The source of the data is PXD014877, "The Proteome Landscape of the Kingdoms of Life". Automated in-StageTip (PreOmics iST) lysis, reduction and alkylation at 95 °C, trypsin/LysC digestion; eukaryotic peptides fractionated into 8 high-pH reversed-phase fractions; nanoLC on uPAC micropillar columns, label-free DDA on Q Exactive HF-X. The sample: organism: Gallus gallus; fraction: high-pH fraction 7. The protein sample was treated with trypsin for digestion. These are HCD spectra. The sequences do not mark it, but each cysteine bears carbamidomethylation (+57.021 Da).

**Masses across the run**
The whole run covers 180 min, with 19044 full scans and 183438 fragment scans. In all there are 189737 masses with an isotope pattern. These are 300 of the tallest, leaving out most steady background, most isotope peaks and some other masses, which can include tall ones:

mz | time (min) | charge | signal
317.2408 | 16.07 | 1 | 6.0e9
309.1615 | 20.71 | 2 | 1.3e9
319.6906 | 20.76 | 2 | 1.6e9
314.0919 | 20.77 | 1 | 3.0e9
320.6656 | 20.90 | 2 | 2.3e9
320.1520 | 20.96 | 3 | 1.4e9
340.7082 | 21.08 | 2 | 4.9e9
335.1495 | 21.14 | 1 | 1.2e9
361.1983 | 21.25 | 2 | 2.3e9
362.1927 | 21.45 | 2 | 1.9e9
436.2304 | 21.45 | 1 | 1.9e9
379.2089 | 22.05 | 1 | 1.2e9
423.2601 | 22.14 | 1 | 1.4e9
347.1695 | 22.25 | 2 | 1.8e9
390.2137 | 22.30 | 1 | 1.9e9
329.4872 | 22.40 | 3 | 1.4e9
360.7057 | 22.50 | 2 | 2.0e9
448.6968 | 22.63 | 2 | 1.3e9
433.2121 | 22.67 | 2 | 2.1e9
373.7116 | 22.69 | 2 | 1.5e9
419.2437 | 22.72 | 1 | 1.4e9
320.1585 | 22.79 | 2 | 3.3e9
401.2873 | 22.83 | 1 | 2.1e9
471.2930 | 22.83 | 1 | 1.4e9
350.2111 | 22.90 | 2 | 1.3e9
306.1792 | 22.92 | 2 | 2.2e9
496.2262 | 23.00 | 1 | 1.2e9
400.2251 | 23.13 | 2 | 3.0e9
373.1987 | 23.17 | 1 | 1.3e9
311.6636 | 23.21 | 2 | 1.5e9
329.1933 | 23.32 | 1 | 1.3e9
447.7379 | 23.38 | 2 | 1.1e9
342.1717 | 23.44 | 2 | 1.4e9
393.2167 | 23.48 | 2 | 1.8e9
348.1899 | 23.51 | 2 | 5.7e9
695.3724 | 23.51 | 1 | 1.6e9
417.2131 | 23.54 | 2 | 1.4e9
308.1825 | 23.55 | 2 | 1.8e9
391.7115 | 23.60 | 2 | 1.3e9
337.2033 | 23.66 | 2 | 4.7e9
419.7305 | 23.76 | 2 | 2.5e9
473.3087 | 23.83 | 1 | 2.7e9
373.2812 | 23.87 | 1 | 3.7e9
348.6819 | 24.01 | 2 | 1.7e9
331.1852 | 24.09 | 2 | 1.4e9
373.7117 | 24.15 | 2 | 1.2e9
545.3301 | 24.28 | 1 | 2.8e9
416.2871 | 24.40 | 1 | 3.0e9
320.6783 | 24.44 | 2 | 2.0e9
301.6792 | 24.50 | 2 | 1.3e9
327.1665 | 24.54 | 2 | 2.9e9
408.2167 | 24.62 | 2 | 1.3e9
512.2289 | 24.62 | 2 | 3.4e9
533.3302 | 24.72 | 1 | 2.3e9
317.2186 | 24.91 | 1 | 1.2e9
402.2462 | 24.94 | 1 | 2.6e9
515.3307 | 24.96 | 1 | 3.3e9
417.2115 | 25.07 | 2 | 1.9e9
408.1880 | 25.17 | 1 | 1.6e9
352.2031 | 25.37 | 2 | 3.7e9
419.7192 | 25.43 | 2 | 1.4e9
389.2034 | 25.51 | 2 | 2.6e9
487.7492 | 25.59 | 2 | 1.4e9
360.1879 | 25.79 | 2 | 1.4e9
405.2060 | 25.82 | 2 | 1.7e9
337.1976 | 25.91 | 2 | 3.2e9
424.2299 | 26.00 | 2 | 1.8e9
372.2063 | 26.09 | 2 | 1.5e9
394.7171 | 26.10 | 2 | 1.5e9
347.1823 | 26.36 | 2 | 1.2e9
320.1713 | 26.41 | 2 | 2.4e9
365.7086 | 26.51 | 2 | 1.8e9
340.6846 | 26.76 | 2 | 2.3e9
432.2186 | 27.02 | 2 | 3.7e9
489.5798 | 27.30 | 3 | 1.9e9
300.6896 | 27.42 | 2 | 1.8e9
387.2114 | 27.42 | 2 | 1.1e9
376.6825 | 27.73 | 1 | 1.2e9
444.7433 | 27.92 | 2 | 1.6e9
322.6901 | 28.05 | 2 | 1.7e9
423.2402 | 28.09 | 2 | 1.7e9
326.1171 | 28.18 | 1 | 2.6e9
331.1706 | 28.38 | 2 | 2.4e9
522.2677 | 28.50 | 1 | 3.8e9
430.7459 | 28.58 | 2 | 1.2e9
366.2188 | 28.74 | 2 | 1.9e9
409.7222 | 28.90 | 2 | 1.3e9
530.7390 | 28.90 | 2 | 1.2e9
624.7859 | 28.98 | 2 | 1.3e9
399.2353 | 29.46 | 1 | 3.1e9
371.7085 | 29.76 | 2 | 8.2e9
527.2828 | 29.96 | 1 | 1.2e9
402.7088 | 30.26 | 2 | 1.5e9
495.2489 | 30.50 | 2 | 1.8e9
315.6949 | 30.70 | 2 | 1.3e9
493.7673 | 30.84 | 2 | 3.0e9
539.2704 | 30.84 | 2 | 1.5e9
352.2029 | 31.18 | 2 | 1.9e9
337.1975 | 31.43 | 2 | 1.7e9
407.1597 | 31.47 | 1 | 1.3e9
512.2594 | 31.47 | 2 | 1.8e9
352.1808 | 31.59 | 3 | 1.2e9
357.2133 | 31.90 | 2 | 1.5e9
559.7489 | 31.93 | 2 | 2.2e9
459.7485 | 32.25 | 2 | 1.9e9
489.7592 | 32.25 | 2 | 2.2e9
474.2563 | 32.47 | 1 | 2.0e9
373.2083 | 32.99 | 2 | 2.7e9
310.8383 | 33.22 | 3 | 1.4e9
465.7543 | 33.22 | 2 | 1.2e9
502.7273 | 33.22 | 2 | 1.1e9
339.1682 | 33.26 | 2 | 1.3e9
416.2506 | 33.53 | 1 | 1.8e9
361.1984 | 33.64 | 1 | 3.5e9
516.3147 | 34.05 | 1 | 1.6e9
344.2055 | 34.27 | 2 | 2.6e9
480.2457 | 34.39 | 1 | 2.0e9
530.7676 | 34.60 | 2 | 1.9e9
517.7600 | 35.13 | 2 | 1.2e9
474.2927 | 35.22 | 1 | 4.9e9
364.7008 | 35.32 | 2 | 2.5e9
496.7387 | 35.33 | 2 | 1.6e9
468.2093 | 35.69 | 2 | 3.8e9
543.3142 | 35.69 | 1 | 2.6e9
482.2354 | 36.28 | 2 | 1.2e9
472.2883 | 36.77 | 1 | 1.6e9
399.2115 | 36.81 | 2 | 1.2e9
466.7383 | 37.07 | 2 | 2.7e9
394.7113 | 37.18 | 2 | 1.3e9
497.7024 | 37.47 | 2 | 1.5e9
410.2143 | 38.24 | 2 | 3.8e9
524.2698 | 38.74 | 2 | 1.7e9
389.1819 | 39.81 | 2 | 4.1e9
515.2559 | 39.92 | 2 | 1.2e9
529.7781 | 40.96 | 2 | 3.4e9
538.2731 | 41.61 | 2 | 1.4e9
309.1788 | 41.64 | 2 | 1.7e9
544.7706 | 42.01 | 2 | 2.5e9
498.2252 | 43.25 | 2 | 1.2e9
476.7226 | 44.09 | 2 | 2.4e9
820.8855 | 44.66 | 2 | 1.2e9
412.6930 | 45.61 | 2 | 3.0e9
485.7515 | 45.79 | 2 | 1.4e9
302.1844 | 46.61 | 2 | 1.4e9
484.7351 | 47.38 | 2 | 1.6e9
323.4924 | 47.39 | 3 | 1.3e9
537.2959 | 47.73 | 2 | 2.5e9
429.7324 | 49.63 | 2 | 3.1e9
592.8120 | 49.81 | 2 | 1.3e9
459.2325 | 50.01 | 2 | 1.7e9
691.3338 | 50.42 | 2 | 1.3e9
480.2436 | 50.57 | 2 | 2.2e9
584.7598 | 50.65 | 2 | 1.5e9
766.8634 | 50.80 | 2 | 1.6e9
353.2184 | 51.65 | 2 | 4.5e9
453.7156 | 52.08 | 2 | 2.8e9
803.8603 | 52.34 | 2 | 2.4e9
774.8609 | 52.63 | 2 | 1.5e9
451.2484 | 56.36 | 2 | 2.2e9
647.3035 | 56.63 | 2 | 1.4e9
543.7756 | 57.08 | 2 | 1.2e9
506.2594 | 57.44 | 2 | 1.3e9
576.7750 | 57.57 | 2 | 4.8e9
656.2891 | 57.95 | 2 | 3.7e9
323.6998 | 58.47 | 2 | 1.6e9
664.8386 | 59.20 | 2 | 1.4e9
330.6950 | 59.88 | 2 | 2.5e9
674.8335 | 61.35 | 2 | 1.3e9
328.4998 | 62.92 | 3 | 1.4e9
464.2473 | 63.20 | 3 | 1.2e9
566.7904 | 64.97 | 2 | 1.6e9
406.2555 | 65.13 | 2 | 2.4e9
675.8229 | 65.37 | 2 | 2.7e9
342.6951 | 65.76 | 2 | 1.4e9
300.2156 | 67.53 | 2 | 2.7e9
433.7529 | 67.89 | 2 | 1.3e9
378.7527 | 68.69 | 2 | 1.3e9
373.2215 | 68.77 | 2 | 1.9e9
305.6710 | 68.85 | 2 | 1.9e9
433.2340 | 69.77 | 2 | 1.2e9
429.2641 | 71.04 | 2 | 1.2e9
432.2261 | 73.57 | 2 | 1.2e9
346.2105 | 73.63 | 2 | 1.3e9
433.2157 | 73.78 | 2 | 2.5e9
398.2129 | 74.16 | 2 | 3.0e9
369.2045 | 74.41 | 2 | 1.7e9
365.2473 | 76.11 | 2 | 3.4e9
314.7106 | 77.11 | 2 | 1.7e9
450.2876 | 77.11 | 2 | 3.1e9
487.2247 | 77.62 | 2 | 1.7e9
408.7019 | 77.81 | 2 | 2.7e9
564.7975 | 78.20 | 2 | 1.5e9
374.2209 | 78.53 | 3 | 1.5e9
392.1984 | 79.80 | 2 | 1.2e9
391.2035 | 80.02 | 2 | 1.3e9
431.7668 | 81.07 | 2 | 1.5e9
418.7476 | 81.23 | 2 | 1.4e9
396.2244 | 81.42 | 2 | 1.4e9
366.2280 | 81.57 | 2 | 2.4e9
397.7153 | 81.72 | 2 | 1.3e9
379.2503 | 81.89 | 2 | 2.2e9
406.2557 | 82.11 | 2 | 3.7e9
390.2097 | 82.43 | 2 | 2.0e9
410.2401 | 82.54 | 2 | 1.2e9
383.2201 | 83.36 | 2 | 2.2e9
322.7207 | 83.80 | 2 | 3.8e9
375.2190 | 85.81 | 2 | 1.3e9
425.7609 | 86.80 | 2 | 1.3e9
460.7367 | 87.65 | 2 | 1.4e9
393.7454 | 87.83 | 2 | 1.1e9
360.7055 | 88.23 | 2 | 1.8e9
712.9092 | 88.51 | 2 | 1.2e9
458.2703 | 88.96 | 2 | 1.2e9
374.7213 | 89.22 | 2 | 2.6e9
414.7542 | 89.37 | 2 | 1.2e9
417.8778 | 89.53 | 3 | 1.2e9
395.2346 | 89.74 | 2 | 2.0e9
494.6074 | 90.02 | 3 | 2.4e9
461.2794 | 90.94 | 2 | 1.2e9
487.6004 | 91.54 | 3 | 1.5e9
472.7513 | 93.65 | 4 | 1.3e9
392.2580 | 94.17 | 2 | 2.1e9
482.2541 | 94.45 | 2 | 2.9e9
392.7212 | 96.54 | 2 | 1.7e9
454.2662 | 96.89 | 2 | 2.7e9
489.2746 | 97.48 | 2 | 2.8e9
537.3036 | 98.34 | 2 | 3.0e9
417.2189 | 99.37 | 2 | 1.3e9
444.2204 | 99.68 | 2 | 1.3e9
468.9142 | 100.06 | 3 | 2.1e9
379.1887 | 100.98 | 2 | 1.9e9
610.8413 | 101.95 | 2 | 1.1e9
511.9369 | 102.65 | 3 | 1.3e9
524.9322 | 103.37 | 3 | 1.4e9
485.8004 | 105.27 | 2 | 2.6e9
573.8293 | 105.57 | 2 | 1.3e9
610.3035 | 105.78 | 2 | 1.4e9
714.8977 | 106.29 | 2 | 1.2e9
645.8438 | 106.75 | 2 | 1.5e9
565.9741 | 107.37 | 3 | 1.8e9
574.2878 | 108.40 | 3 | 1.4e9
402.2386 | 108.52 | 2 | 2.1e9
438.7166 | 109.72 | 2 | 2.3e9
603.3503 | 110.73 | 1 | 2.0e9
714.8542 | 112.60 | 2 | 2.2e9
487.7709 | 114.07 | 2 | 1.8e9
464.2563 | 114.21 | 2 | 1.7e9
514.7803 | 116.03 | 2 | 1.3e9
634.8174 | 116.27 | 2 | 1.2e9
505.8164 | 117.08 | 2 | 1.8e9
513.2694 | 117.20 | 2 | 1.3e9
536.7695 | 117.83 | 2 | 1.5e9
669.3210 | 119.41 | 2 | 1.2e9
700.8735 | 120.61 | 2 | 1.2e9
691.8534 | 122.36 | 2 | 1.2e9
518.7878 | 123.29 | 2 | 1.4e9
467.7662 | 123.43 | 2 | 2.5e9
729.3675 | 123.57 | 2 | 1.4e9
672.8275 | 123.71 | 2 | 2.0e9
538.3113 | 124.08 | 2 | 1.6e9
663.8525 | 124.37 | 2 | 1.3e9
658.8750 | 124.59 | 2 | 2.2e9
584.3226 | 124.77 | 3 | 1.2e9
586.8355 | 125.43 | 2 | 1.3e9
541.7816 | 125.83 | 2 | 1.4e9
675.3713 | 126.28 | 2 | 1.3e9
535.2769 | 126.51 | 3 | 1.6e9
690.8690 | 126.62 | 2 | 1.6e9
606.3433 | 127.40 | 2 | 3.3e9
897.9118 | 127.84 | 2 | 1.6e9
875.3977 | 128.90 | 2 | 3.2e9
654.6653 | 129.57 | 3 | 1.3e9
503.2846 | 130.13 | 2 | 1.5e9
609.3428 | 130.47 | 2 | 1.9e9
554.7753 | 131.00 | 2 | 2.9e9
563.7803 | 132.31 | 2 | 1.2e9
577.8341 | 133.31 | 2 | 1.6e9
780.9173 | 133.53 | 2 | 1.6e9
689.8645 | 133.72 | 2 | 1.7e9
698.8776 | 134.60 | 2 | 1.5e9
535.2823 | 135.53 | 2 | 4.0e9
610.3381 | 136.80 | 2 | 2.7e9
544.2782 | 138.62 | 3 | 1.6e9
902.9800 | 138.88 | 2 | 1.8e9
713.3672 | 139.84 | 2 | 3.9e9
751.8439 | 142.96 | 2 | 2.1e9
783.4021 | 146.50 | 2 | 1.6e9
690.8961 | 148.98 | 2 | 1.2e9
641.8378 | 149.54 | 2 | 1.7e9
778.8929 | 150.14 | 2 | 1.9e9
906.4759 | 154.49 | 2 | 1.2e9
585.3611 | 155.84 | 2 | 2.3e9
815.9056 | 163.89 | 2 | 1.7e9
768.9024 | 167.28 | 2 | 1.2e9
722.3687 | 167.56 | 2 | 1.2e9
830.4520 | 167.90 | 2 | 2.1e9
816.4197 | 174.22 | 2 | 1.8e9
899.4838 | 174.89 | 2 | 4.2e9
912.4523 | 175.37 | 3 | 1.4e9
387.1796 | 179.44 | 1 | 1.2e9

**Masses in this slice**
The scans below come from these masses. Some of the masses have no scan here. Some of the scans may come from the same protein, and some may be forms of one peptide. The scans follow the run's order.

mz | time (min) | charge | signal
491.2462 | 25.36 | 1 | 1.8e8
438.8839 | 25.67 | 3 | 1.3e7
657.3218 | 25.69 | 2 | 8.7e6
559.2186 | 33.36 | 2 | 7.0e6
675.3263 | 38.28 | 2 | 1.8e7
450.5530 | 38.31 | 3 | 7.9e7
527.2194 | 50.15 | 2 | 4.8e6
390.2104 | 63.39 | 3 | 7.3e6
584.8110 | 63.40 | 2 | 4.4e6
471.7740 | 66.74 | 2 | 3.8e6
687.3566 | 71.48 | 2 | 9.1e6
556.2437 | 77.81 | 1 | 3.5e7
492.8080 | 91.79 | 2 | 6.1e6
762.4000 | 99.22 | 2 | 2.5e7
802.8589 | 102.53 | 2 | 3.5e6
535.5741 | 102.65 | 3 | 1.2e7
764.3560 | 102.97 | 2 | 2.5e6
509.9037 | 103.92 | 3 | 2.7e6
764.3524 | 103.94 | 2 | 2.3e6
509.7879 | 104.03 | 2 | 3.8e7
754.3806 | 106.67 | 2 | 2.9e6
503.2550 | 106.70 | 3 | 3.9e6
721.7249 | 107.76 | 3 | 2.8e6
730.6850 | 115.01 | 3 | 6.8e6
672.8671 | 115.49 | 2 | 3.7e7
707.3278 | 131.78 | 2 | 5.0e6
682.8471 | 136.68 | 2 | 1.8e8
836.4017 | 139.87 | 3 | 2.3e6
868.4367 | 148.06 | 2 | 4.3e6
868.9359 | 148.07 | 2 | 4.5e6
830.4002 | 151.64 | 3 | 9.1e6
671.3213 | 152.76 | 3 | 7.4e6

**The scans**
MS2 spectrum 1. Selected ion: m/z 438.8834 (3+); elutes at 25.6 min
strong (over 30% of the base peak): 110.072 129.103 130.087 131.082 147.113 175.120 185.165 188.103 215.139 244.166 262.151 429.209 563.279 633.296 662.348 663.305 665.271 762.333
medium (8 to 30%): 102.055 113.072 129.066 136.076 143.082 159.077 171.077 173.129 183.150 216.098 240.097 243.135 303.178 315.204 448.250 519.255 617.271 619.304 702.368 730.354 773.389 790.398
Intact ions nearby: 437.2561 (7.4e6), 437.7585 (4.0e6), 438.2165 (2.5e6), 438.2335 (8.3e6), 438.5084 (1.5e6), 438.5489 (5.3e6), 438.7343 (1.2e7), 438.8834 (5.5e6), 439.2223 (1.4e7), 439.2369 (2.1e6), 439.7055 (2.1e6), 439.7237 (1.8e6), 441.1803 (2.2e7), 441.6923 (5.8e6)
Fragment ions: y1 +K 147.113, y2 +P 244.166, y3 +A 315.204, y8 790.398, b2 +GT 159.077, y1-H2O 129.103, y1-NH3 130.087, a2 131.082, E immonium 102.055, H immonium 110.072
What it could be:
1) GTEVHTTSADAPK selected as M+1 | 0.90
From: Zinc finger protein 516 (ZNF516, A0A8V0XYX3)

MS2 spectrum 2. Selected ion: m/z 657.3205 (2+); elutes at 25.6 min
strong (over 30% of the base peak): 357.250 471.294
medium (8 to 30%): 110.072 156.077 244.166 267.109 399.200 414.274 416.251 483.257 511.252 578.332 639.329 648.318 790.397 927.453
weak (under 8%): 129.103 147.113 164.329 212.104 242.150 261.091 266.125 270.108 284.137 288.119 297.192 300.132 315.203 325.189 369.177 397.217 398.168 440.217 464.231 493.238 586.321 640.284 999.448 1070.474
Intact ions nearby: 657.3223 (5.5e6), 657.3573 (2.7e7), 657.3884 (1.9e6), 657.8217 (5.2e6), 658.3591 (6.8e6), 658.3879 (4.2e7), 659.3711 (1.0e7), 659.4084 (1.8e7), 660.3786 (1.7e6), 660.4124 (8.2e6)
Fragment ions: y1 +K 147.113, y2 +P 244.166, y3 +A 315.203, y8 790.397, y9 +H 927.453, y9 2+ 464.231, b3 +GTE 288.119, b10 999.448, b11 +A 1070.474, y1-H2O 129.103, y3-H2O 297.192, y5-H2O 483.257, b3-H2O 270.108, b4-H2O 369.177, parent-H2O 2+ 648.318, H immonium 110.072
What it could be:
1) GTEVHTTSADAPK | 0.99
From: Zinc finger protein 516 (ZNF516, A0A8V0XYX3)

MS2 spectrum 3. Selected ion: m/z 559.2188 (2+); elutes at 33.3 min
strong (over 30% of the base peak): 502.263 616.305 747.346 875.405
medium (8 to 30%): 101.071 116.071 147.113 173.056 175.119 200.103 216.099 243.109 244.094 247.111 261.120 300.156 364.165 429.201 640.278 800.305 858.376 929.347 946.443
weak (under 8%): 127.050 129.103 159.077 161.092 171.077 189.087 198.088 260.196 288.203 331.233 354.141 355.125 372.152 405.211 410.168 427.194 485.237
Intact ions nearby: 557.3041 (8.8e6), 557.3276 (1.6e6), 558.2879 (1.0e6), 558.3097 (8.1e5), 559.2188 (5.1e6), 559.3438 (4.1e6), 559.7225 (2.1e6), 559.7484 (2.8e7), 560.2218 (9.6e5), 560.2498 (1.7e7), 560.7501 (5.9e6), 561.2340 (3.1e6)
Fragment ions: y1 +K 147.113, y3 +CG 364.165, y4 2+ +E 247.111, y5 +F 640.278, y6 +C 800.305, y7 +E 929.347, b2 +ST 189.087, y1-H2O 129.103, b2-H2O 171.077, a2 161.092
What it could be:
1) STECFECGK | 0.90
From: Zinc finger protein 516 (ZNF516, A0A8V0XYX3)

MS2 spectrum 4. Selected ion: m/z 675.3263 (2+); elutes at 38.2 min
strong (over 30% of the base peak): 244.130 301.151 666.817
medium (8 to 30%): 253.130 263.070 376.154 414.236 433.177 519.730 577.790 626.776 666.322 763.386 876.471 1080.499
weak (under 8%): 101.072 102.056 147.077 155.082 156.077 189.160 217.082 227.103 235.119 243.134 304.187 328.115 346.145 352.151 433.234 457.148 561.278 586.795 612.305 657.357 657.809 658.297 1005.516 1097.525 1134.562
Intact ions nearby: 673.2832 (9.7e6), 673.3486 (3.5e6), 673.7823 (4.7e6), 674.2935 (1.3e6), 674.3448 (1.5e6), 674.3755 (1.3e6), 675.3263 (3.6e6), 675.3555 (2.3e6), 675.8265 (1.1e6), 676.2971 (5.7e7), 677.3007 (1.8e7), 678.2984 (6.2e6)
Fragment ions: y1 +H 156.077, y2 +P 253.130, y7 763.386, y8 +L 876.471, y9 +E 1005.516, y10 +E 1134.562, b10 1097.525, y2-H2O 235.119, b3-NH3 328.115, b10-NH3 1080.499, a1 101.072, parent-H2O 2+ 666.322, parent-NH3 2+ 666.817, E immonium 102.056
What it could be:
1) QSEELGARPEPH | 0.99
From: Prolyl 3-hydroxylase OGFOD1 (OGFOD1, F1NBM0)

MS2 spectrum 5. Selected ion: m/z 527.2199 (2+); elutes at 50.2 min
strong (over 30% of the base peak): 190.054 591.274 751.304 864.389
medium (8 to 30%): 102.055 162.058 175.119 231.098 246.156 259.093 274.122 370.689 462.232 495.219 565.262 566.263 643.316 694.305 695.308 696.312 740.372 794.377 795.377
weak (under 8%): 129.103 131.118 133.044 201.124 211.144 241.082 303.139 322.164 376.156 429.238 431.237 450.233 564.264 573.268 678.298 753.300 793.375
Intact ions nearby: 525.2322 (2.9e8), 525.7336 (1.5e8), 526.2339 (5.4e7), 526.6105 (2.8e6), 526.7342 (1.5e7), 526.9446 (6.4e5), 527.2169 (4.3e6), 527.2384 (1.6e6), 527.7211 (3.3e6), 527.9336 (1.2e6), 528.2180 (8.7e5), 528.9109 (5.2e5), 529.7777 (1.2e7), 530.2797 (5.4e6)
Fragment ions: y1 +R 175.119, y2 +A 246.156, y4 +SE 462.232, y5 +E 591.274, y6 +C 751.304, y6 2+ 376.156, y7 +L 864.389, b1 +(ac)-M(ox) 190.054, b2 +L 303.139, y5-H2O 573.268, a1 162.058, parent-CH4SO 2+ 495.219, internal-LC 274.122, E immonium 102.055, C(cam) immonium 133.044
What it could be:
1) (ac)-M(ox)LCESEAR | 0.99
From: Long-chain-fatty-acid--CoA ligase ACSBG2 (ACSBG2, Q5ZKR7)

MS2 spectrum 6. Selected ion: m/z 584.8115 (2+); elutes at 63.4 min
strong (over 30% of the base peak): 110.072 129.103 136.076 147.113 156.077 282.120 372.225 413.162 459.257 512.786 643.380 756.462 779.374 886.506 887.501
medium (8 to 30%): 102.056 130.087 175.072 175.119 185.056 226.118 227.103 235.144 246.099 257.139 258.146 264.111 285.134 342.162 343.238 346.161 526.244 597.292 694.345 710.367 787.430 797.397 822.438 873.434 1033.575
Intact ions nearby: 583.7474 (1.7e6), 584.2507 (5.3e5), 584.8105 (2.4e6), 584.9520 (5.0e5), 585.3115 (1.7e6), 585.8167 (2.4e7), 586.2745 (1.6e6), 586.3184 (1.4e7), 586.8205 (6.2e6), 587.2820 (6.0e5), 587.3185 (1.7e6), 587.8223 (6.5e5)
Fragment ions: y1 +K 147.113, y3 +PQ 372.225, y4 +S 459.257, y6 +AL 643.380, y7 +L 756.462, y8 +M 887.501, y9 2+ +H 512.786, b3 +GSH 282.120, b4 +M 413.162, b5 +L 526.244, b7 +AL 710.367, b8 +S 797.397, y1-H2O 129.103, y1-NH3 130.087, y2-NH3 258.146, b3-H2O 264.111, internal-PQ 226.118, H immonium 110.072
What it could be:
1) GSHMLALSPQK | 0.99
From: YEATS domain-containing protein 2 (YEATS2, A0A8V0ZZB1)

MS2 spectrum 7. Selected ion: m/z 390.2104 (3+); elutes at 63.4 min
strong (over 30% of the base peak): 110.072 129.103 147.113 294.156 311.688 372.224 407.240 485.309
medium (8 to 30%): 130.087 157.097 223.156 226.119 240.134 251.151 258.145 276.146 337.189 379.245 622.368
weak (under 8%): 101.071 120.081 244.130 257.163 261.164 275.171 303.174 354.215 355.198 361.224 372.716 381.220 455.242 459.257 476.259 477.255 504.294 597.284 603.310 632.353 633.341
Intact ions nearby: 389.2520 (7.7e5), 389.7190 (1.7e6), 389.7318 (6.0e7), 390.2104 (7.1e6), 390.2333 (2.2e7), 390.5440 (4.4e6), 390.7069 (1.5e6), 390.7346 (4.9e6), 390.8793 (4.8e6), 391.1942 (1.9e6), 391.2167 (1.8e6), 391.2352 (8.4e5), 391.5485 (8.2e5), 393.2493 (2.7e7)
Same neutral mass as scan 6, in a different charge state and at about the same time. The peaks in common include that scan's y1, y3 and y4.
Fragment ions: y1 +K 147.113, y2 +Q 275.171, y3 +P 372.224, y4 +S 459.257, b6 597.284, y1-H2O 129.103, y1-NH3 130.087, y2-H2O 257.163, y2-NH3 258.145, y3-H2O 354.215, y3-NH3 355.198, Q immonium 101.071, H immonium 110.072
What it could be:
1) GSHMLALSPQK | 0.99
From: YEATS domain-containing protein 2 (YEATS2, A0A8V0ZZB1)

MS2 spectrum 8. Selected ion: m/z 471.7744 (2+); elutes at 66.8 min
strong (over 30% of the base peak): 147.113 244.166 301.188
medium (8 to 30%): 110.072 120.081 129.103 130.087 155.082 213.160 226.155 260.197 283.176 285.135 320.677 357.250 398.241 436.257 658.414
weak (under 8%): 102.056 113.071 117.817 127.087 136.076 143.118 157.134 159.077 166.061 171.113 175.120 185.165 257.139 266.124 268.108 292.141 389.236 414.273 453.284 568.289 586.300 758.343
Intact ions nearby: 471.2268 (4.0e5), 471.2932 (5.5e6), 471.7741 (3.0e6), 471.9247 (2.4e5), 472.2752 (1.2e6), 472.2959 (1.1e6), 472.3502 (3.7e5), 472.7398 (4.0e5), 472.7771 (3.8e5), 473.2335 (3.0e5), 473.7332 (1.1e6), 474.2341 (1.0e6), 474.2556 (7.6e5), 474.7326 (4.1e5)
Fragment ions: y1 +K 147.113, y2 +L 260.197, y3 +P 357.250, y6 +SIT 658.414, y7 2+ +H 398.241, b2 +FH 285.135, b5 +SIT 586.300, y1-H2O 129.103, y1-NH3 130.087, y7-H2O 2+ 389.236, b5-H2O 568.289, a2 257.139, H immonium 110.072, F immonium 120.081
What it could be:
1) FHSITPLK | 0.99
From: YEATS domain-containing protein 2 (YEATS2, A0A8V0ZZB1)

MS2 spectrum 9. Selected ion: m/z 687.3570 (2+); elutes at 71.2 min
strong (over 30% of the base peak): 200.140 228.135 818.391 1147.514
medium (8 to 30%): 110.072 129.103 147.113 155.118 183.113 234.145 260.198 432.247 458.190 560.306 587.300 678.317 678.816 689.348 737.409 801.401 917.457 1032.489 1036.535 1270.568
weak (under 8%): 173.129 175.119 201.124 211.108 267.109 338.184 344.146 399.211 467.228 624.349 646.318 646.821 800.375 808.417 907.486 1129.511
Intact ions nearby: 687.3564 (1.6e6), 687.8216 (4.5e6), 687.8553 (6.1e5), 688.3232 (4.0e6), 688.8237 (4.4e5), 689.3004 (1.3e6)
Fragment ions: y1 +K 147.113, y2 +S 234.145, y7 808.417, y8 +V 907.486, y9 +E 1036.535, y10 2+ +H 587.300, b2 +TV 201.124, b3 +H 338.184, b4 +E 467.228, y1-H2O 129.103, b2-H2O 183.113, a2 173.129, H immonium 110.072
What it could be:
1) TVHEVFQEAVSK | 0.99
From: Long-chain-fatty-acid--CoA ligase ACSBG2 (ACSBG2, Q5ZKR7)
Looks chimeric with: NLDDVEEQGDLK [z=2] - b2 228.135, y2 260.198, y4 432.247, b4 458.190, y5 560.306, y6 689.348, y7 818.391, y8 917.457, y9 1032.489, y10 1147.514

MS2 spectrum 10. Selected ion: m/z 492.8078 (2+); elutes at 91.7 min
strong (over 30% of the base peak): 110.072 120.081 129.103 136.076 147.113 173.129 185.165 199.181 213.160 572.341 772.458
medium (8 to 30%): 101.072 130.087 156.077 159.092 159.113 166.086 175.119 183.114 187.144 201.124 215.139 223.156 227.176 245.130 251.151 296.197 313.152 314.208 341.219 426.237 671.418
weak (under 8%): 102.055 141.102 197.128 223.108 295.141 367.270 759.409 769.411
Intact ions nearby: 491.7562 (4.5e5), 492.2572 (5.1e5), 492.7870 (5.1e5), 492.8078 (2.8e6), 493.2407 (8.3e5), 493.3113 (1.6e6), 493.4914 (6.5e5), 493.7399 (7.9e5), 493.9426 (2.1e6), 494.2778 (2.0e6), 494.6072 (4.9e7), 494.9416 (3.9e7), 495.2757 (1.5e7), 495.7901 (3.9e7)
Fragment ions: y1 +K 147.113, y5 572.341, y7 +TV 772.458, b2 +VL 213.160, b3 +T 314.208, y1-H2O 129.103, y1-NH3 130.087, b3-H2O 296.197, a2 185.165, internal-PSQ-H2O 295.141, internal-PSQ 313.152, internal-PSQL 426.237, Q immonium 101.072
What it could be:
1) VLTVPSQLK | 0.98
From: YEATS domain-containing protein 2 (YEATS2, A0A8V0ZZB1)

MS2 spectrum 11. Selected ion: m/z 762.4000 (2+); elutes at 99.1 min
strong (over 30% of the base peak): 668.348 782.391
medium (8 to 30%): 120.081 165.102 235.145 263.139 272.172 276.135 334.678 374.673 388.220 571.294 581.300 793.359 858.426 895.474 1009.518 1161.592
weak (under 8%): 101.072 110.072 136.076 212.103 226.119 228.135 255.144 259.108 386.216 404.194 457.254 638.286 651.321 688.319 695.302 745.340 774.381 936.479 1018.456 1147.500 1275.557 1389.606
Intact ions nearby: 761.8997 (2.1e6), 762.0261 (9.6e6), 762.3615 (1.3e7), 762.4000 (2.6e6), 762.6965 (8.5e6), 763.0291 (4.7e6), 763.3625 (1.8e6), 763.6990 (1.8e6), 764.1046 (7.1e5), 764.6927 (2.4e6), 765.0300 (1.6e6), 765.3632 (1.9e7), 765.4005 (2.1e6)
Fragment ions: y4 388.220, y10 936.479, y12 +PQ 1161.592, y12 2+ 581.300, b2 +YV 263.139, a2 235.145, Q immonium 101.072, F immonium 120.081, Y immonium 136.076
What it could be:
1) YVVPQGSTGFVPSGK selected as M+1 | 0.85
From: Zinc finger protein 516 (ZNF516, A0A8V0XYX3)

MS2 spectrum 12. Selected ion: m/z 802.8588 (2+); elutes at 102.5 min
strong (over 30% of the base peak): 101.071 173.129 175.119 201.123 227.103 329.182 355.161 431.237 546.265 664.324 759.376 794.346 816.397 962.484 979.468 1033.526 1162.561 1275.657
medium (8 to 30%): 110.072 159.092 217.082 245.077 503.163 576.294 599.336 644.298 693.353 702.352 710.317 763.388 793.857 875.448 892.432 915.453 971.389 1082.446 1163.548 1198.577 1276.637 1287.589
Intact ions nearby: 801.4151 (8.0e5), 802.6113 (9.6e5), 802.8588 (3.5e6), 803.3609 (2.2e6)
Fragment ions: y1 +R 175.119, y5 664.324, y6 +V 763.388, y7 +E 892.432, y8 +S 979.468, y11 +NGH 1287.589, y11 2+ 644.298, parent-H2O 2+ 793.857, parent-NH3 2+ 794.346, H immonium 110.072, W immonium 159.092
What it could be:
1) WMNGHSEVPMNFR | 0.99
From: Long-chain-fatty-acid--CoA ligase ACSBG2 (ACSBG2, Q5ZKR7)
Looks chimeric with: TVQIEASTVEIEER [z=2] - b2 201.123, b3 329.182, y7 875.448, y8 962.484, y10 1162.561

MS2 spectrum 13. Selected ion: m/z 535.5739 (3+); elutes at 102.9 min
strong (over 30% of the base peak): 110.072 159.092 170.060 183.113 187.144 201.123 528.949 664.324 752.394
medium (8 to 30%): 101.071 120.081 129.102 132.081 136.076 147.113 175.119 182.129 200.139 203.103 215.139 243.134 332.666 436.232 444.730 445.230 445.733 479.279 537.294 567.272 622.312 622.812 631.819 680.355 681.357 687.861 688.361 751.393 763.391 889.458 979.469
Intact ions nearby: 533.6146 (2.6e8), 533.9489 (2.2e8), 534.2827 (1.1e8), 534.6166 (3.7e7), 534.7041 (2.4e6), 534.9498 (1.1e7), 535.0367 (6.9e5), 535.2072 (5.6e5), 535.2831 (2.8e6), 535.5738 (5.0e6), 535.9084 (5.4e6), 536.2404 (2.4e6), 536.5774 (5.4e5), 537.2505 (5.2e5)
Same neutral mass as scan 12, at another charge and at about the same time. Recurring here: scan 12's y1, y5, y6 and y8.
Fragment ions: y1 +R 175.119, y3 +NF 436.232, y4 +M 567.272, y5 +P 664.324, y5 2+ 332.666, y6 +V 763.391, y8 +SE 979.469, H immonium 110.072, F immonium 120.081, W immonium 159.092
What it could be:
1) WMNGHSEVPMNFR | 0.99
From: Long-chain-fatty-acid--CoA ligase ACSBG2 (ACSBG2, Q5ZKR7)

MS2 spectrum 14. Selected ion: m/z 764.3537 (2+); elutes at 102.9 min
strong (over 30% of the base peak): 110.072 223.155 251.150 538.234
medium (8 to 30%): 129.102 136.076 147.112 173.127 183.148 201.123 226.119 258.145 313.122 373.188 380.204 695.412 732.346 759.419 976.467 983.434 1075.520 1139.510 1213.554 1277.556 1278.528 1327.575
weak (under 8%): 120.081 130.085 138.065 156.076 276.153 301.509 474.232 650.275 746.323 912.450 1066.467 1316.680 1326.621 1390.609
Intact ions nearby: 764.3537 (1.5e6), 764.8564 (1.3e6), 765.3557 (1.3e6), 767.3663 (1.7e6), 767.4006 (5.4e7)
Fragment ions: y1 +K 147.112, y2 +E 276.153, y5 +NME 650.275, y8 +GYL 983.434, y10 +FM(ox) 1277.556, y11 +I 1390.609, b2 +HI 251.150, y1-H2O 129.102, y1-NH3 130.085, y2-H2O 258.145, y6-NH3 746.323, y6-H2O 2+ 373.188, y10-CH4SO 1213.554, b3-H2O 380.204, a2 223.155, parent-CH4SO 2+ 732.346, H immonium 110.072, F immonium 120.081, Y immonium 136.076
What it could be:
1) HIFM(ox)GYLNMEEK | 0.90
From: Long-chain-fatty-acid--CoA ligase ACSBG2 (ACSBG2, Q5ZKR7)

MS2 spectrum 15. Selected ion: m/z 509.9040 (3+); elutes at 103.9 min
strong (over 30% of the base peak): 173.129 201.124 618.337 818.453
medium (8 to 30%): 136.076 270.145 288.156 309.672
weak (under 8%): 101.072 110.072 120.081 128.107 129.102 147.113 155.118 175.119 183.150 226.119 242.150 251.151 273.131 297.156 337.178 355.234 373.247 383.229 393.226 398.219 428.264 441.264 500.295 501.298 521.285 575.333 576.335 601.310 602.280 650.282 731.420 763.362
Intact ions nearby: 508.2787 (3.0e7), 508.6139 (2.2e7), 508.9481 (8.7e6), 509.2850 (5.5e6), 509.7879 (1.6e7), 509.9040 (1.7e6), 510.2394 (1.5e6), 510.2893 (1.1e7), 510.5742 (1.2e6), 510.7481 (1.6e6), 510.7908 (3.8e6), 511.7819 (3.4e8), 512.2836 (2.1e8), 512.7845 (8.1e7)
Same neutral mass as scan 14, in a different charge state. Shared peaks include scan 14's b2, y1 and y5.
Fragment ions: y1 +K 147.113, y5 650.282, y6 +L 763.362, b2 +HI 251.151, b3 +F 398.219, b4 2+ +M(ox) 273.131, b5 +G 602.280, y1-H2O 129.102, H immonium 110.072, F immonium 120.081, Y immonium 136.076
What it could be:
1) HIFM(ox)GYLNMEEK | 0.90
From: Long-chain-fatty-acid--CoA ligase ACSBG2 (ACSBG2, Q5ZKR7)

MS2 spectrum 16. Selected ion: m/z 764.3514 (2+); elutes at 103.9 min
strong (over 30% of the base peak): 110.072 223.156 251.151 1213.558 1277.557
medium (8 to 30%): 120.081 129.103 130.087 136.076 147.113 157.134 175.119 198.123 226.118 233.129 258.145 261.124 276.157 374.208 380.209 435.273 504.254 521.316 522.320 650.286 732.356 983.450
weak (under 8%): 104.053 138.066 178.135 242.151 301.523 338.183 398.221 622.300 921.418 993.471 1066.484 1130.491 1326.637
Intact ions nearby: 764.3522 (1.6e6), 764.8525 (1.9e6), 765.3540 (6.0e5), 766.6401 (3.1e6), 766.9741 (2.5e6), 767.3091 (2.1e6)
The same neutral mass as scan 15, at another charge and at about the same time. Recurring here: scan 15's b2, b3, y1 and y5.
Fragment ions: y1 +K 147.113, y2 +E 276.157, y5 +NME 650.286, y8 +GYL 983.450, y9 +M(ox) 1130.491, y10 +F 1277.557, b2 +HI 251.151, b3 +F 398.221, y1-H2O 129.103, y1-NH3 130.087, y2-H2O 258.145, y10-CH4SO 1213.558, y11-CH4SO 1326.637, b3-H2O 380.209, a2 223.156, parent-CH4SO 2+ 732.356, M immonium 104.053, H immonium 110.072, F immonium 120.081, Y immonium 136.076
What it could be:
1) HIFM(ox)GYLNMEEK | 0.98
From: Long-chain-fatty-acid--CoA ligase ACSBG2 (ACSBG2, Q5ZKR7)

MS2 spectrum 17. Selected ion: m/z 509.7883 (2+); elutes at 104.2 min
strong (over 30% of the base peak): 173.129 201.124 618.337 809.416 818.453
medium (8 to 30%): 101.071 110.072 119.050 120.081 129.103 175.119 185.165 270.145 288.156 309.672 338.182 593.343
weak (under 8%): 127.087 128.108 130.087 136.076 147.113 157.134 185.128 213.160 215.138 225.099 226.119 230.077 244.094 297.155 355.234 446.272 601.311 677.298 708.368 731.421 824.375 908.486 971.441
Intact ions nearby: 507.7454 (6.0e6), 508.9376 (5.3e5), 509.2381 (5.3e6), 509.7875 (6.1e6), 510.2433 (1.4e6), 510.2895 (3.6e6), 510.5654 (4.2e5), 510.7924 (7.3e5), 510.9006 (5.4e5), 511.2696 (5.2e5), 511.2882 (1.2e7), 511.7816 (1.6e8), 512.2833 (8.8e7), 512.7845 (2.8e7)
Fragment ions: y1 +R 175.119, y5 618.337, y5 2+ 309.672, y6 +I 731.421, y7 +S 818.453, b2 +TV 201.124, b3 +S 288.156, y5-NH3 601.311, b3-H2O 270.145, a2 173.129, internal-PQ 226.119, internal-PQA 297.155, Q immonium 101.071, F immonium 120.081
What it could be:
1) TVSIPQAFR | 0.98
From: Long-chain-fatty-acid--CoA ligase ACSBG2 (ACSBG2, Q5ZKR7)

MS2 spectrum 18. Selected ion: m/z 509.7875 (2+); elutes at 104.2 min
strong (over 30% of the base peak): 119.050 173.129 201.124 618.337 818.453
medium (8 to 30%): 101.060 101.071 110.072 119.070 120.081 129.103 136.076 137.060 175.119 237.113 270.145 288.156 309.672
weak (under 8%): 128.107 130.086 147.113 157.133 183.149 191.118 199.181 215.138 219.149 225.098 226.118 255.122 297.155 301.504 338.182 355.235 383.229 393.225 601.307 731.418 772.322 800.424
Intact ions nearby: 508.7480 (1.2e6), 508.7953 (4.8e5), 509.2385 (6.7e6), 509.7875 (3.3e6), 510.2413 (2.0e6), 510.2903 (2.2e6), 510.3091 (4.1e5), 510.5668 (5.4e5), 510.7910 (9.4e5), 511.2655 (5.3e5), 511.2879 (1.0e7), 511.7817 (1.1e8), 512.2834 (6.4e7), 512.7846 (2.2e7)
The same precursor as scan 17 and at about the same time. Shared peaks include that scan's b2, b3, y1, y5, y5 2+, y6 and y7.
Fragment ions: y1 +R 175.119, y3 +AF 393.225, y5 +PQ 618.337, y5 2+ 309.672, y6 +I 731.418, y7 +S 818.453, b2 +TV 201.124, b3 +S 288.156, y5-NH3 601.307, b3-H2O 270.145, b4-H2O 383.229, a2 173.129, internal-PQ 226.118, internal-PQA 297.155, Q immonium 101.071, F immonium 120.081
What it could be:
1) TVSIPQAFR | 0.99
From: Long-chain-fatty-acid--CoA ligase ACSBG2 (ACSBG2, Q5ZKR7)

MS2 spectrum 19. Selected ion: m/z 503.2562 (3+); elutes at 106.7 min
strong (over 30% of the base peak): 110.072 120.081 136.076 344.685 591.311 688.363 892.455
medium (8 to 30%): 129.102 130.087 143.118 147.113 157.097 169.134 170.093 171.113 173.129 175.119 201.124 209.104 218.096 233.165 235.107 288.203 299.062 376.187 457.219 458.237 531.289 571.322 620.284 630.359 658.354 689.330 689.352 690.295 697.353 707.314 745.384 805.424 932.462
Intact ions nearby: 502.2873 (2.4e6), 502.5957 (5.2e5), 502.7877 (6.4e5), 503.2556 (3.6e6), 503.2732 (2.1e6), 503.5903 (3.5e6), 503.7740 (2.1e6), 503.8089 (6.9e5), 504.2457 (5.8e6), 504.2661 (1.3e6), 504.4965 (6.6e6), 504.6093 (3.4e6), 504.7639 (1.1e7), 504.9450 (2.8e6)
Fragment ions: y1 +R 175.119, y5 591.311, y6 +P 688.363, y6 2+ 344.685, b2 +HA 209.104, b4 +TF 457.219, b5 +Y 620.284, b6 +S 707.314, internal-SL-CO 173.129, internal-SL 201.124, H immonium 110.072, F immonium 120.081, Y immonium 136.076
What it could be:
1) HATFYSLPSSIER | 0.98
From: YEATS domain-containing protein 2 (YEATS2, A0A8V0ZZB1)

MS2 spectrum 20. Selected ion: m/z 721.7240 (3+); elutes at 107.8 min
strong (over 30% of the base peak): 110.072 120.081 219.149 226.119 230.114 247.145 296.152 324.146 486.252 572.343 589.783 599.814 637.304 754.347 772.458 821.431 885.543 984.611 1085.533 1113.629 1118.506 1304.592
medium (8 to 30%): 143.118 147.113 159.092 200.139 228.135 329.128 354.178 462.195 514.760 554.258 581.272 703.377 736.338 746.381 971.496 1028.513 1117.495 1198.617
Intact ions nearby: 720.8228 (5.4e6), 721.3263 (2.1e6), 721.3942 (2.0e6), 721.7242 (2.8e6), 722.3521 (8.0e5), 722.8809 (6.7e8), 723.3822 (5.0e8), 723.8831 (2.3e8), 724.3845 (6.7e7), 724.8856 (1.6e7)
Fragment ions: y1 +K 147.113, y5 572.343, y7 +TV 772.458, y8 +L 885.543, y9 +V 984.611, b7 754.347, b10 2+ +PQQ 554.258, b11 2+ +A 589.783, b14 2+ +VLT 746.381, b7-H2O 736.338, b11-NH3 2+ 581.272, internal-PQQ 354.178, H immonium 110.072
What it could be:
1) IHSNQSSPQQAVLTVPSQLK selected as M+1 | 0.90
From: YEATS domain-containing protein 2 (YEATS2, A0A8V0ZZB1)

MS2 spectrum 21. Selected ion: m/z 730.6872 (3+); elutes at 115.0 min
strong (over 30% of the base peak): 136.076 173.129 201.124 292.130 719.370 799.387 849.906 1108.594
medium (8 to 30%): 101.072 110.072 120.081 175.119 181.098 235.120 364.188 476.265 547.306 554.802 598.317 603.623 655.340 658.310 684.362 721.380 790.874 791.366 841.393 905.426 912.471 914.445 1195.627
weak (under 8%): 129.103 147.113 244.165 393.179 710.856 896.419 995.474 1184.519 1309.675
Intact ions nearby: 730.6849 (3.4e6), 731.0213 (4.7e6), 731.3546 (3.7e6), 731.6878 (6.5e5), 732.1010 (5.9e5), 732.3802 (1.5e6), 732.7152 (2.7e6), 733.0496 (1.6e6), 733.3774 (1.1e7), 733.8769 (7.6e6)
Fragment ions: y1 +R 175.119, y4 +GML 476.265, y5 +A 547.306, y6 +H 684.362, y7 +D 799.387, y8 +L 912.471, y10 +PV 1108.594, y10 2+ 554.802, y11 +S 1195.627, y11 2+ 598.317, y12 +N 1309.675, y12 2+ 655.340, y14 2+ +GA 719.370, y16 2+ +TC 849.906, y18 2+ +YQ 995.474, b2 +SL 201.124, b3 +Y 364.188, y14-NH3 2+ 710.856, y15-NH3 2+ 790.874, y16-NH3 2+ 841.393, y17-NH3 2+ 905.426, a2 173.129, internal-YQ 292.130, internal-YQT 393.179, Q immonium 101.072, H immonium 110.072, Y immonium 136.076
What it could be:
1) SLYQTCGANSPVLDHAGMLR | 0.99
From: Zinc finger protein 516 (ZNF516, A0A8V0XYX3)

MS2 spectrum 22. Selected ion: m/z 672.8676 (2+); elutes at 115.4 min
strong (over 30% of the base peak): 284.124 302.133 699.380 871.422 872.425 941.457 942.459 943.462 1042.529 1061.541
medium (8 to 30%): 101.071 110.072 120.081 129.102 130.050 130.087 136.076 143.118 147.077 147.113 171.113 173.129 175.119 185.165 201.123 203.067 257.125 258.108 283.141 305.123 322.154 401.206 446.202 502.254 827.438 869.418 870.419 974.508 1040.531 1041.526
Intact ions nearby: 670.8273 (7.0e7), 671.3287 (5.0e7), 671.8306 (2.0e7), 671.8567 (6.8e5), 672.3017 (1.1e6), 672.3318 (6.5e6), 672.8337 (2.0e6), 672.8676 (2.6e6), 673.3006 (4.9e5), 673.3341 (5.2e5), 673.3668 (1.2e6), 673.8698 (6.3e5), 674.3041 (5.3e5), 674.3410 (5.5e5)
Fragment ions: y1 +R 175.119, y6 699.380, y7 +Q 827.438, y8 +F 974.508, y9 +S 1061.541, b2 +IG 171.113, a2 143.118, Q immonium 101.071, F immonium 120.081
What it could be:
1) IGISFQPAEVQR | 0.98
From: YEATS domain-containing protein 2 (YEATS2, A0A8V0ZZB1)

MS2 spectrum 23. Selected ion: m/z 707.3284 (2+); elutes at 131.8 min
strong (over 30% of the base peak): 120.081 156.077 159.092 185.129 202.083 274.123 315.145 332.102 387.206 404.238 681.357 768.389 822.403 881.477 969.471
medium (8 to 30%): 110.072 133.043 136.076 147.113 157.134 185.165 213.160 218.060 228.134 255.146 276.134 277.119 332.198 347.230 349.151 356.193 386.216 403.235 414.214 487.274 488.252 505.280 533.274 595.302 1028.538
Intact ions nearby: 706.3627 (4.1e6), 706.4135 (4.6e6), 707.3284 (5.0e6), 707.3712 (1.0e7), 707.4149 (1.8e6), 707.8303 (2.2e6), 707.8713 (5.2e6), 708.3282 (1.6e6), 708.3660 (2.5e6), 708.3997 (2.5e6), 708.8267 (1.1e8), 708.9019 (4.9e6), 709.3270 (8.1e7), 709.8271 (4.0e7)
Fragment ions: y1 +K 147.113, y3 +SL 347.230, y7 822.403, y8 +F 969.471, b2 +CG 218.060, b3 +N 332.102, y9-NH3 2+ 533.274, a1 133.043, F immonium 120.081
What it could be:
1) CGNLFTNMESLK | 0.99
From: Zinc finger protein 516 (ZNF516, A0A8V0XYX3)

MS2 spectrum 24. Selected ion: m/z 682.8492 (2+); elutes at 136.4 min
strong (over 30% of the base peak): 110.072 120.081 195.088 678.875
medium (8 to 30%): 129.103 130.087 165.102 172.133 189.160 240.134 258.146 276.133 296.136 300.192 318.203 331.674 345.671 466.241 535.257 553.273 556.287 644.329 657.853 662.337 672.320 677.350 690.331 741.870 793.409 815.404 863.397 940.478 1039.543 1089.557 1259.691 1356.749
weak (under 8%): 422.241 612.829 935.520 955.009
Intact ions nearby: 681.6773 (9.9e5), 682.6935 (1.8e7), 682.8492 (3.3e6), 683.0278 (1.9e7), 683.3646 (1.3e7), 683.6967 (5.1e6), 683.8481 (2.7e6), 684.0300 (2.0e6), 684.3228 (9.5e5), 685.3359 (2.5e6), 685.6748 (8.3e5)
Fragment ions: y7 863.397, y9 +LL 1089.557, b2 +FQ 276.133, b5 +LLC 662.337, y1-H2O 129.103, y1-NH3 130.087, b5-H2O 644.329, F immonium 120.081
What it could be:
1) FQLLCEALENK | 0.90
From: Prolyl 3-hydroxylase OGFOD1 (OGFOD1, F1NBM0)

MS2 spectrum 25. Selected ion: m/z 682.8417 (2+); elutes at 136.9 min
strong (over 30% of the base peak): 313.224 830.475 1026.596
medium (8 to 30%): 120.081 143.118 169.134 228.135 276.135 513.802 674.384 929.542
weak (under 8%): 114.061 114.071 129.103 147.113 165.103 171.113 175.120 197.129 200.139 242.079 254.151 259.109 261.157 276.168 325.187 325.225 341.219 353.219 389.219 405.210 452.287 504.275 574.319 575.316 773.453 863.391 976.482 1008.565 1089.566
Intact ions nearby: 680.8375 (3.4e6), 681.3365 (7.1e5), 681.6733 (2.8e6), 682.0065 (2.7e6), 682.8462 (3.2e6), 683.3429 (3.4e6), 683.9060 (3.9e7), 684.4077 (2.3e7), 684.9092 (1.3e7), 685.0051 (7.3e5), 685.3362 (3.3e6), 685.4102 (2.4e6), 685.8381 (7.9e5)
Same precursor as scan 24 and at about the same time. Shared peaks include that scan's b2, y7 and y9.
Fragment ions: y1 +K 147.113, y2 +N 261.157, y5 +ALE 574.319, y7 +CE 863.391, y8 +L 976.482, y9 +L 1089.566, b2 +FQ 276.135, b3 +L 389.219, y1-H2O 129.103, b2-NH3 259.109, F immonium 120.081
What it could be:
1) FQLLCEALENK | 0.80
From: Prolyl 3-hydroxylase OGFOD1 (OGFOD1, F1NBM0), if the peptide is right

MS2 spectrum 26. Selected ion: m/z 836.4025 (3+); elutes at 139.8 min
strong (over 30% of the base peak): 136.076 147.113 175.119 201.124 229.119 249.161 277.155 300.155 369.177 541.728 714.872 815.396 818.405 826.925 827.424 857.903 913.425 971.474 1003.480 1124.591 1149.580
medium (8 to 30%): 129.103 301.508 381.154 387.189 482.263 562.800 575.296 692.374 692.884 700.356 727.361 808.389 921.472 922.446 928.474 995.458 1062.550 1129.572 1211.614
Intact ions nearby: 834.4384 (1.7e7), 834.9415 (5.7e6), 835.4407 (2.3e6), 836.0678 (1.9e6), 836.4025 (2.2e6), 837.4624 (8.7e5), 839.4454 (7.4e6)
Fragment ions: y1 +R 175.119, y6 700.356, y7 +D 815.396, y8 +L 928.474, y10 +PV 1124.591, y10 2+ 562.800, y11 +S 1211.614, y14 2+ +GAN 727.361, y16 2+ +TC 857.903, y18 2+ +YQ 1003.480, b2 +DL 229.119, b3 +A 300.155, b4 +S 387.189, y17-NH3 2+ 913.425, b4-H2O 369.177, b5-H2O 482.263, a2 201.124, internal-LY-CO 249.161, internal-LY 277.155, internal-DHAG 381.154, Y immonium 136.076
What it could be:
1) DLASLYQTCGANSPVLDHAGM(ox)LR selected as M+2 | 0.99
From: Zinc finger protein 516 (ZNF516, A0A8V0XYX3)

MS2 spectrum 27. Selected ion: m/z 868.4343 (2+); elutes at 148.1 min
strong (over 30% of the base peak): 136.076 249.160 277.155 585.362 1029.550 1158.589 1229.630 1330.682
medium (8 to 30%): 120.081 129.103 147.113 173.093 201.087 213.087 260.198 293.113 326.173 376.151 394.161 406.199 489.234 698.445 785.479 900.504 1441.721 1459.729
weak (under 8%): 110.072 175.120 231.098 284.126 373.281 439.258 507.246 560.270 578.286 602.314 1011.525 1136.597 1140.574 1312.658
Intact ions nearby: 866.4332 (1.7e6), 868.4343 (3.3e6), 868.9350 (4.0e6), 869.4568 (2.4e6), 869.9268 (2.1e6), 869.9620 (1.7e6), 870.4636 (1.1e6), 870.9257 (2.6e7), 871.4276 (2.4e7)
Fragment ions: y1 +K 147.113, y2 +L 260.198, y3 +I 373.281, y5 +PD 585.362, y6 +L 698.445, y7 +S 785.479, y8 +D 900.504, y9 +E 1029.550, y10 +E 1158.589, y11 +A 1229.630, y12 +T 1330.682, y13 +E 1459.729, b2 +LY 277.155, b3 +E 406.199, b4 +T 507.246, b5 +A 578.286, y1-H2O 129.103, y10-H2O 1140.574, y12-H2O 1312.658, y13-H2O 1441.721, b4-H2O 489.234, b5-H2O 560.270, a2 249.160, internal-TA 173.093, internal-AE 201.087, internal-PD 213.087, internal-ET 231.098, internal-YE 293.113, internal-LPD 326.173, internal-YET-H2O 376.151, internal-YET 394.161, internal-LPDI 439.258, Y immonium 136.076
What it could be:
1) LYETAEEDSLPDILK | 0.99
From: Prolyl 3-hydroxylase OGFOD1 (OGFOD1, F1NBM0)

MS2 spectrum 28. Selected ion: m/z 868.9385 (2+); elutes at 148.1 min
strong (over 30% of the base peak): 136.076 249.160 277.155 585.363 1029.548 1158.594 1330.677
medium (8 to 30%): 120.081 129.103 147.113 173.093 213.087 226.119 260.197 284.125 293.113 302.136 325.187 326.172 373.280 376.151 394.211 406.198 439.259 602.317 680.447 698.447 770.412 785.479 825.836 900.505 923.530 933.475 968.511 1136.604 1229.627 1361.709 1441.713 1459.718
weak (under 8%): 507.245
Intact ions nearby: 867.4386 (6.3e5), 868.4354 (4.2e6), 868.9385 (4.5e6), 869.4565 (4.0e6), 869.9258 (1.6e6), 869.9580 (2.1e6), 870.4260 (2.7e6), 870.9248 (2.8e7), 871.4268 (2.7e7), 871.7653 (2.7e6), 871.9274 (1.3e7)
Fragment ions: y1 +K 147.113, y2 +L 260.197, y3 +I 373.280, y5 +PD 585.363, y6 +L 698.447, y7 +S 785.479, y8 +D 900.505, y9 +E 1029.548, y10 +E 1158.594, y11 +A 1229.627, y12 +T 1330.677, y13 +E 1459.718, b2 +LY 277.155, b3 +E 406.198, b4 +T 507.245, y1-H2O 129.103, y13-H2O 1441.713, a2 249.160, internal-TA 173.093, internal-PD 213.087, internal-ETA-H2O 284.125, internal-YE 293.113, internal-ETA 302.136, internal-LPD 326.172, internal-LPDI 439.259, Y immonium 136.076
What it could be:
1) LYETAEEDSLPDILK selected as M+1 | 0.99
From: Prolyl 3-hydroxylase OGFOD1 (OGFOD1, F1NBM0)

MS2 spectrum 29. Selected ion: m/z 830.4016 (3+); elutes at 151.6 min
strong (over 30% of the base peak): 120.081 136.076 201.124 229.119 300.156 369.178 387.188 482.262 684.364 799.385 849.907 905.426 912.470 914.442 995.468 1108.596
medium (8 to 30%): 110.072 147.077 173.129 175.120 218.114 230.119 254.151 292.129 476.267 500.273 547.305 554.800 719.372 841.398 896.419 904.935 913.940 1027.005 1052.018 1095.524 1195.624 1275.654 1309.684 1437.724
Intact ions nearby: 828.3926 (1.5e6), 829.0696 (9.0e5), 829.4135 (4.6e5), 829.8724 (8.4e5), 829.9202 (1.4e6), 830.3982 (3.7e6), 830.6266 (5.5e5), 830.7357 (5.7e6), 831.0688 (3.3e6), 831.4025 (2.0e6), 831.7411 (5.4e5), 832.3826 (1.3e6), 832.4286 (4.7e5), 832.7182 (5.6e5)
Relative to scan 21, the neutral mass is about 299.14 Da heavier. The peaks in common include scan 21's y8, y10, y10 2+, y11, y12, y14 2+, y16 2+ and y18 2+. Shifted by that mass: that scan's b2 to 500.273 (b5 here).
Fragment ions: y1 +R 175.120, y4 +GML 476.267, y5 +A 547.305, y6 +H 684.364, y7 +D 799.385, y8 +L 912.470, y10 +PV 1108.596, y10 2+ 554.800, y11 +S 1195.624, y12 +N 1309.684, y14 +GA 1437.724, y14 2+ 719.372, y16 2+ +TC 849.907, y17 2+ +Q 913.940, y18 2+ +Y 995.468, y19 2+ +L 1052.018, y20 2+ +S 1095.524, b2 +DL 229.119, b3 +A 300.156, b4 +S 387.188, b5 +L 500.273, y4-NH3 2+ 230.119, y16-NH3 2+ 841.398, y17-H2O 2+ 904.935, y17-NH3 2+ 905.426, b4-H2O 369.178, b5-H2O 482.262, a2 201.124, internal-YQ 292.129, H immonium 110.072, Y immonium 136.076, y17 2+ M+1 914.442
What it could be:
1) DLASLYQTCGANSPVLDHAGMLR | 0.99
From: Zinc finger protein 516 (ZNF516, A0A8V0XYX3)

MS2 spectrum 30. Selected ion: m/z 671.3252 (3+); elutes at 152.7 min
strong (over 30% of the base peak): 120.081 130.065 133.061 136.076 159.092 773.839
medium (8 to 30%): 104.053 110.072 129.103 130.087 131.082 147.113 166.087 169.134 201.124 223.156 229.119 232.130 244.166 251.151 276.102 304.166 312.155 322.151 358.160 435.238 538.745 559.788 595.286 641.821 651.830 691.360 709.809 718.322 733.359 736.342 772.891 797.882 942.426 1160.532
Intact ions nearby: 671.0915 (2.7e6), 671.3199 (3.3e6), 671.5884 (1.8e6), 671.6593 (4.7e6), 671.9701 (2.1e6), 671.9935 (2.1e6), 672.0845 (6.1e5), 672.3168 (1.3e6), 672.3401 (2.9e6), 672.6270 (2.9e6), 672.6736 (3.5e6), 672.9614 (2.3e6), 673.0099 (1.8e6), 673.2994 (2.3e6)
Fragment ions: y1 +N 133.061, y2 +V 232.130, b3 +SPH 322.151, b4 +I 435.238, b9 2+ 538.745, b10 2+ +I 595.286, b11 2+ +L 651.830, b12 2+ +Y 733.359, b13 2+ +E 797.882, internal-HI-CO 223.156, internal-HI 251.151, H immonium 110.072, Y immonium 136.076, W immonium 159.092
What it could be:
1) SPHIPYDHEILYEWVN | 0.99
From: Prolyl 3-hydroxylase OGFOD1 (OGFOD1, F1NBM0)

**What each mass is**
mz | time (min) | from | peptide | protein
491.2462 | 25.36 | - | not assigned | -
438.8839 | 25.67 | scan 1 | GTEVHTTSADAPK selected as M+1 | ZNF516
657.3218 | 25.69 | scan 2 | GTEVHTTSADAPK | ZNF516
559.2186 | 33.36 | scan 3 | STECFECGK | ZNF516
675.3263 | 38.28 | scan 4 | QSEELGARPEPH | OGFOD1
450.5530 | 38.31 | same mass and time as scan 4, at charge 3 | QSEELGARPEPH | OGFOD1
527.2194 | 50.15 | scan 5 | (ac)-M(ox)LCESEAR | ACSBG2
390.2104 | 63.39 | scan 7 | GSHMLALSPQK | YEATS2
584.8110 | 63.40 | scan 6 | GSHMLALSPQK | YEATS2
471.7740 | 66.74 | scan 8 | FHSITPLK | YEATS2
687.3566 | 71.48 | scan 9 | TVHEVFQEAVSK | ACSBG2
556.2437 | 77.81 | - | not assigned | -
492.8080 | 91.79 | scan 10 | VLTVPSQLK | YEATS2
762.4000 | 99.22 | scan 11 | YVVPQGSTGFVPSGK selected as M+1 | ZNF516
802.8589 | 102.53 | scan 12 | WMNGHSEVPMNFR | ACSBG2
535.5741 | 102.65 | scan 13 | WMNGHSEVPMNFR | ACSBG2
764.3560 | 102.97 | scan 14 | HIFM(ox)GYLNMEEK | ACSBG2
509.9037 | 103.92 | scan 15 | HIFM(ox)GYLNMEEK | ACSBG2
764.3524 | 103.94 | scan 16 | HIFM(ox)GYLNMEEK | ACSBG2
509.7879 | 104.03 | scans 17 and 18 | TVSIPQAFR | ACSBG2
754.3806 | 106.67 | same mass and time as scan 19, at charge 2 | HATFYSLPSSIER | YEATS2
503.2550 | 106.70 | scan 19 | HATFYSLPSSIER | YEATS2
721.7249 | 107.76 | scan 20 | IHSNQSSPQQAVLTVPSQLK selected as M+1 | YEATS2
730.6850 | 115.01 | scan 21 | SLYQTCGANSPVLDHAGMLR | ZNF516
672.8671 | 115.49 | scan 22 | IGISFQPAEVQR | YEATS2
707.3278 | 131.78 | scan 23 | CGNLFTNMESLK | ZNF516
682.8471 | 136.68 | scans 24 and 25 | FQLLCEALENK | OGFOD1
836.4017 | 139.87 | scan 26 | DLASLYQTCGANSPVLDHAGM(ox)LR selected as M+2 | ZNF516
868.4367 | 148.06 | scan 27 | LYETAEEDSLPDILK | OGFOD1
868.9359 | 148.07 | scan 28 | LYETAEEDSLPDILK selected as M+1 | OGFOD1
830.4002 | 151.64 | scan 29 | DLASLYQTCGANSPVLDHAGMLR | ZNF516
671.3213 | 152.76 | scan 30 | SPHIPYDHEILYEWVN | OGFOD1

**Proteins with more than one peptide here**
- Scans 1, 2, 3, 11, 21, 23, 26 and 29: 6 peptides of Zinc finger protein 516 (ZNF516, A0A8V0XYX3). These scans cover residues 356-367, 543-551, 994-1008, 1113-1135 and 1176-1188 of its 1208 residues.
- Scans 4, 24, 27, 28 and 30: 4 peptides of Prolyl 3-hydroxylase OGFOD1 (OGFOD1, F1NBM0). These scans cover residues 100-111, 256-271, 304-314 and 328-342 of its 537 residues. Scan 25 may belong here too.
- Scans 5, 9, 12, 13, 14, 15, 16, 17 and 18: 5 peptides of Long-chain-fatty-acid--CoA ligase ACSBG2 (ACSBG2, Q5ZKR7). These scans cover residues 1-8, 102-113, 414-426, 484-492 and 524-535 of its 763 residues.
- Scans 6, 7, 8, 10, 19, 20 and 22: 6 peptides of YEATS domain-containing protein 2 (YEATS2, A0A8V0ZZB1). These scans cover residues 396-408, 624-634, 1006-1025, 1188-1195 and 1311-1322 of its 1395 residues.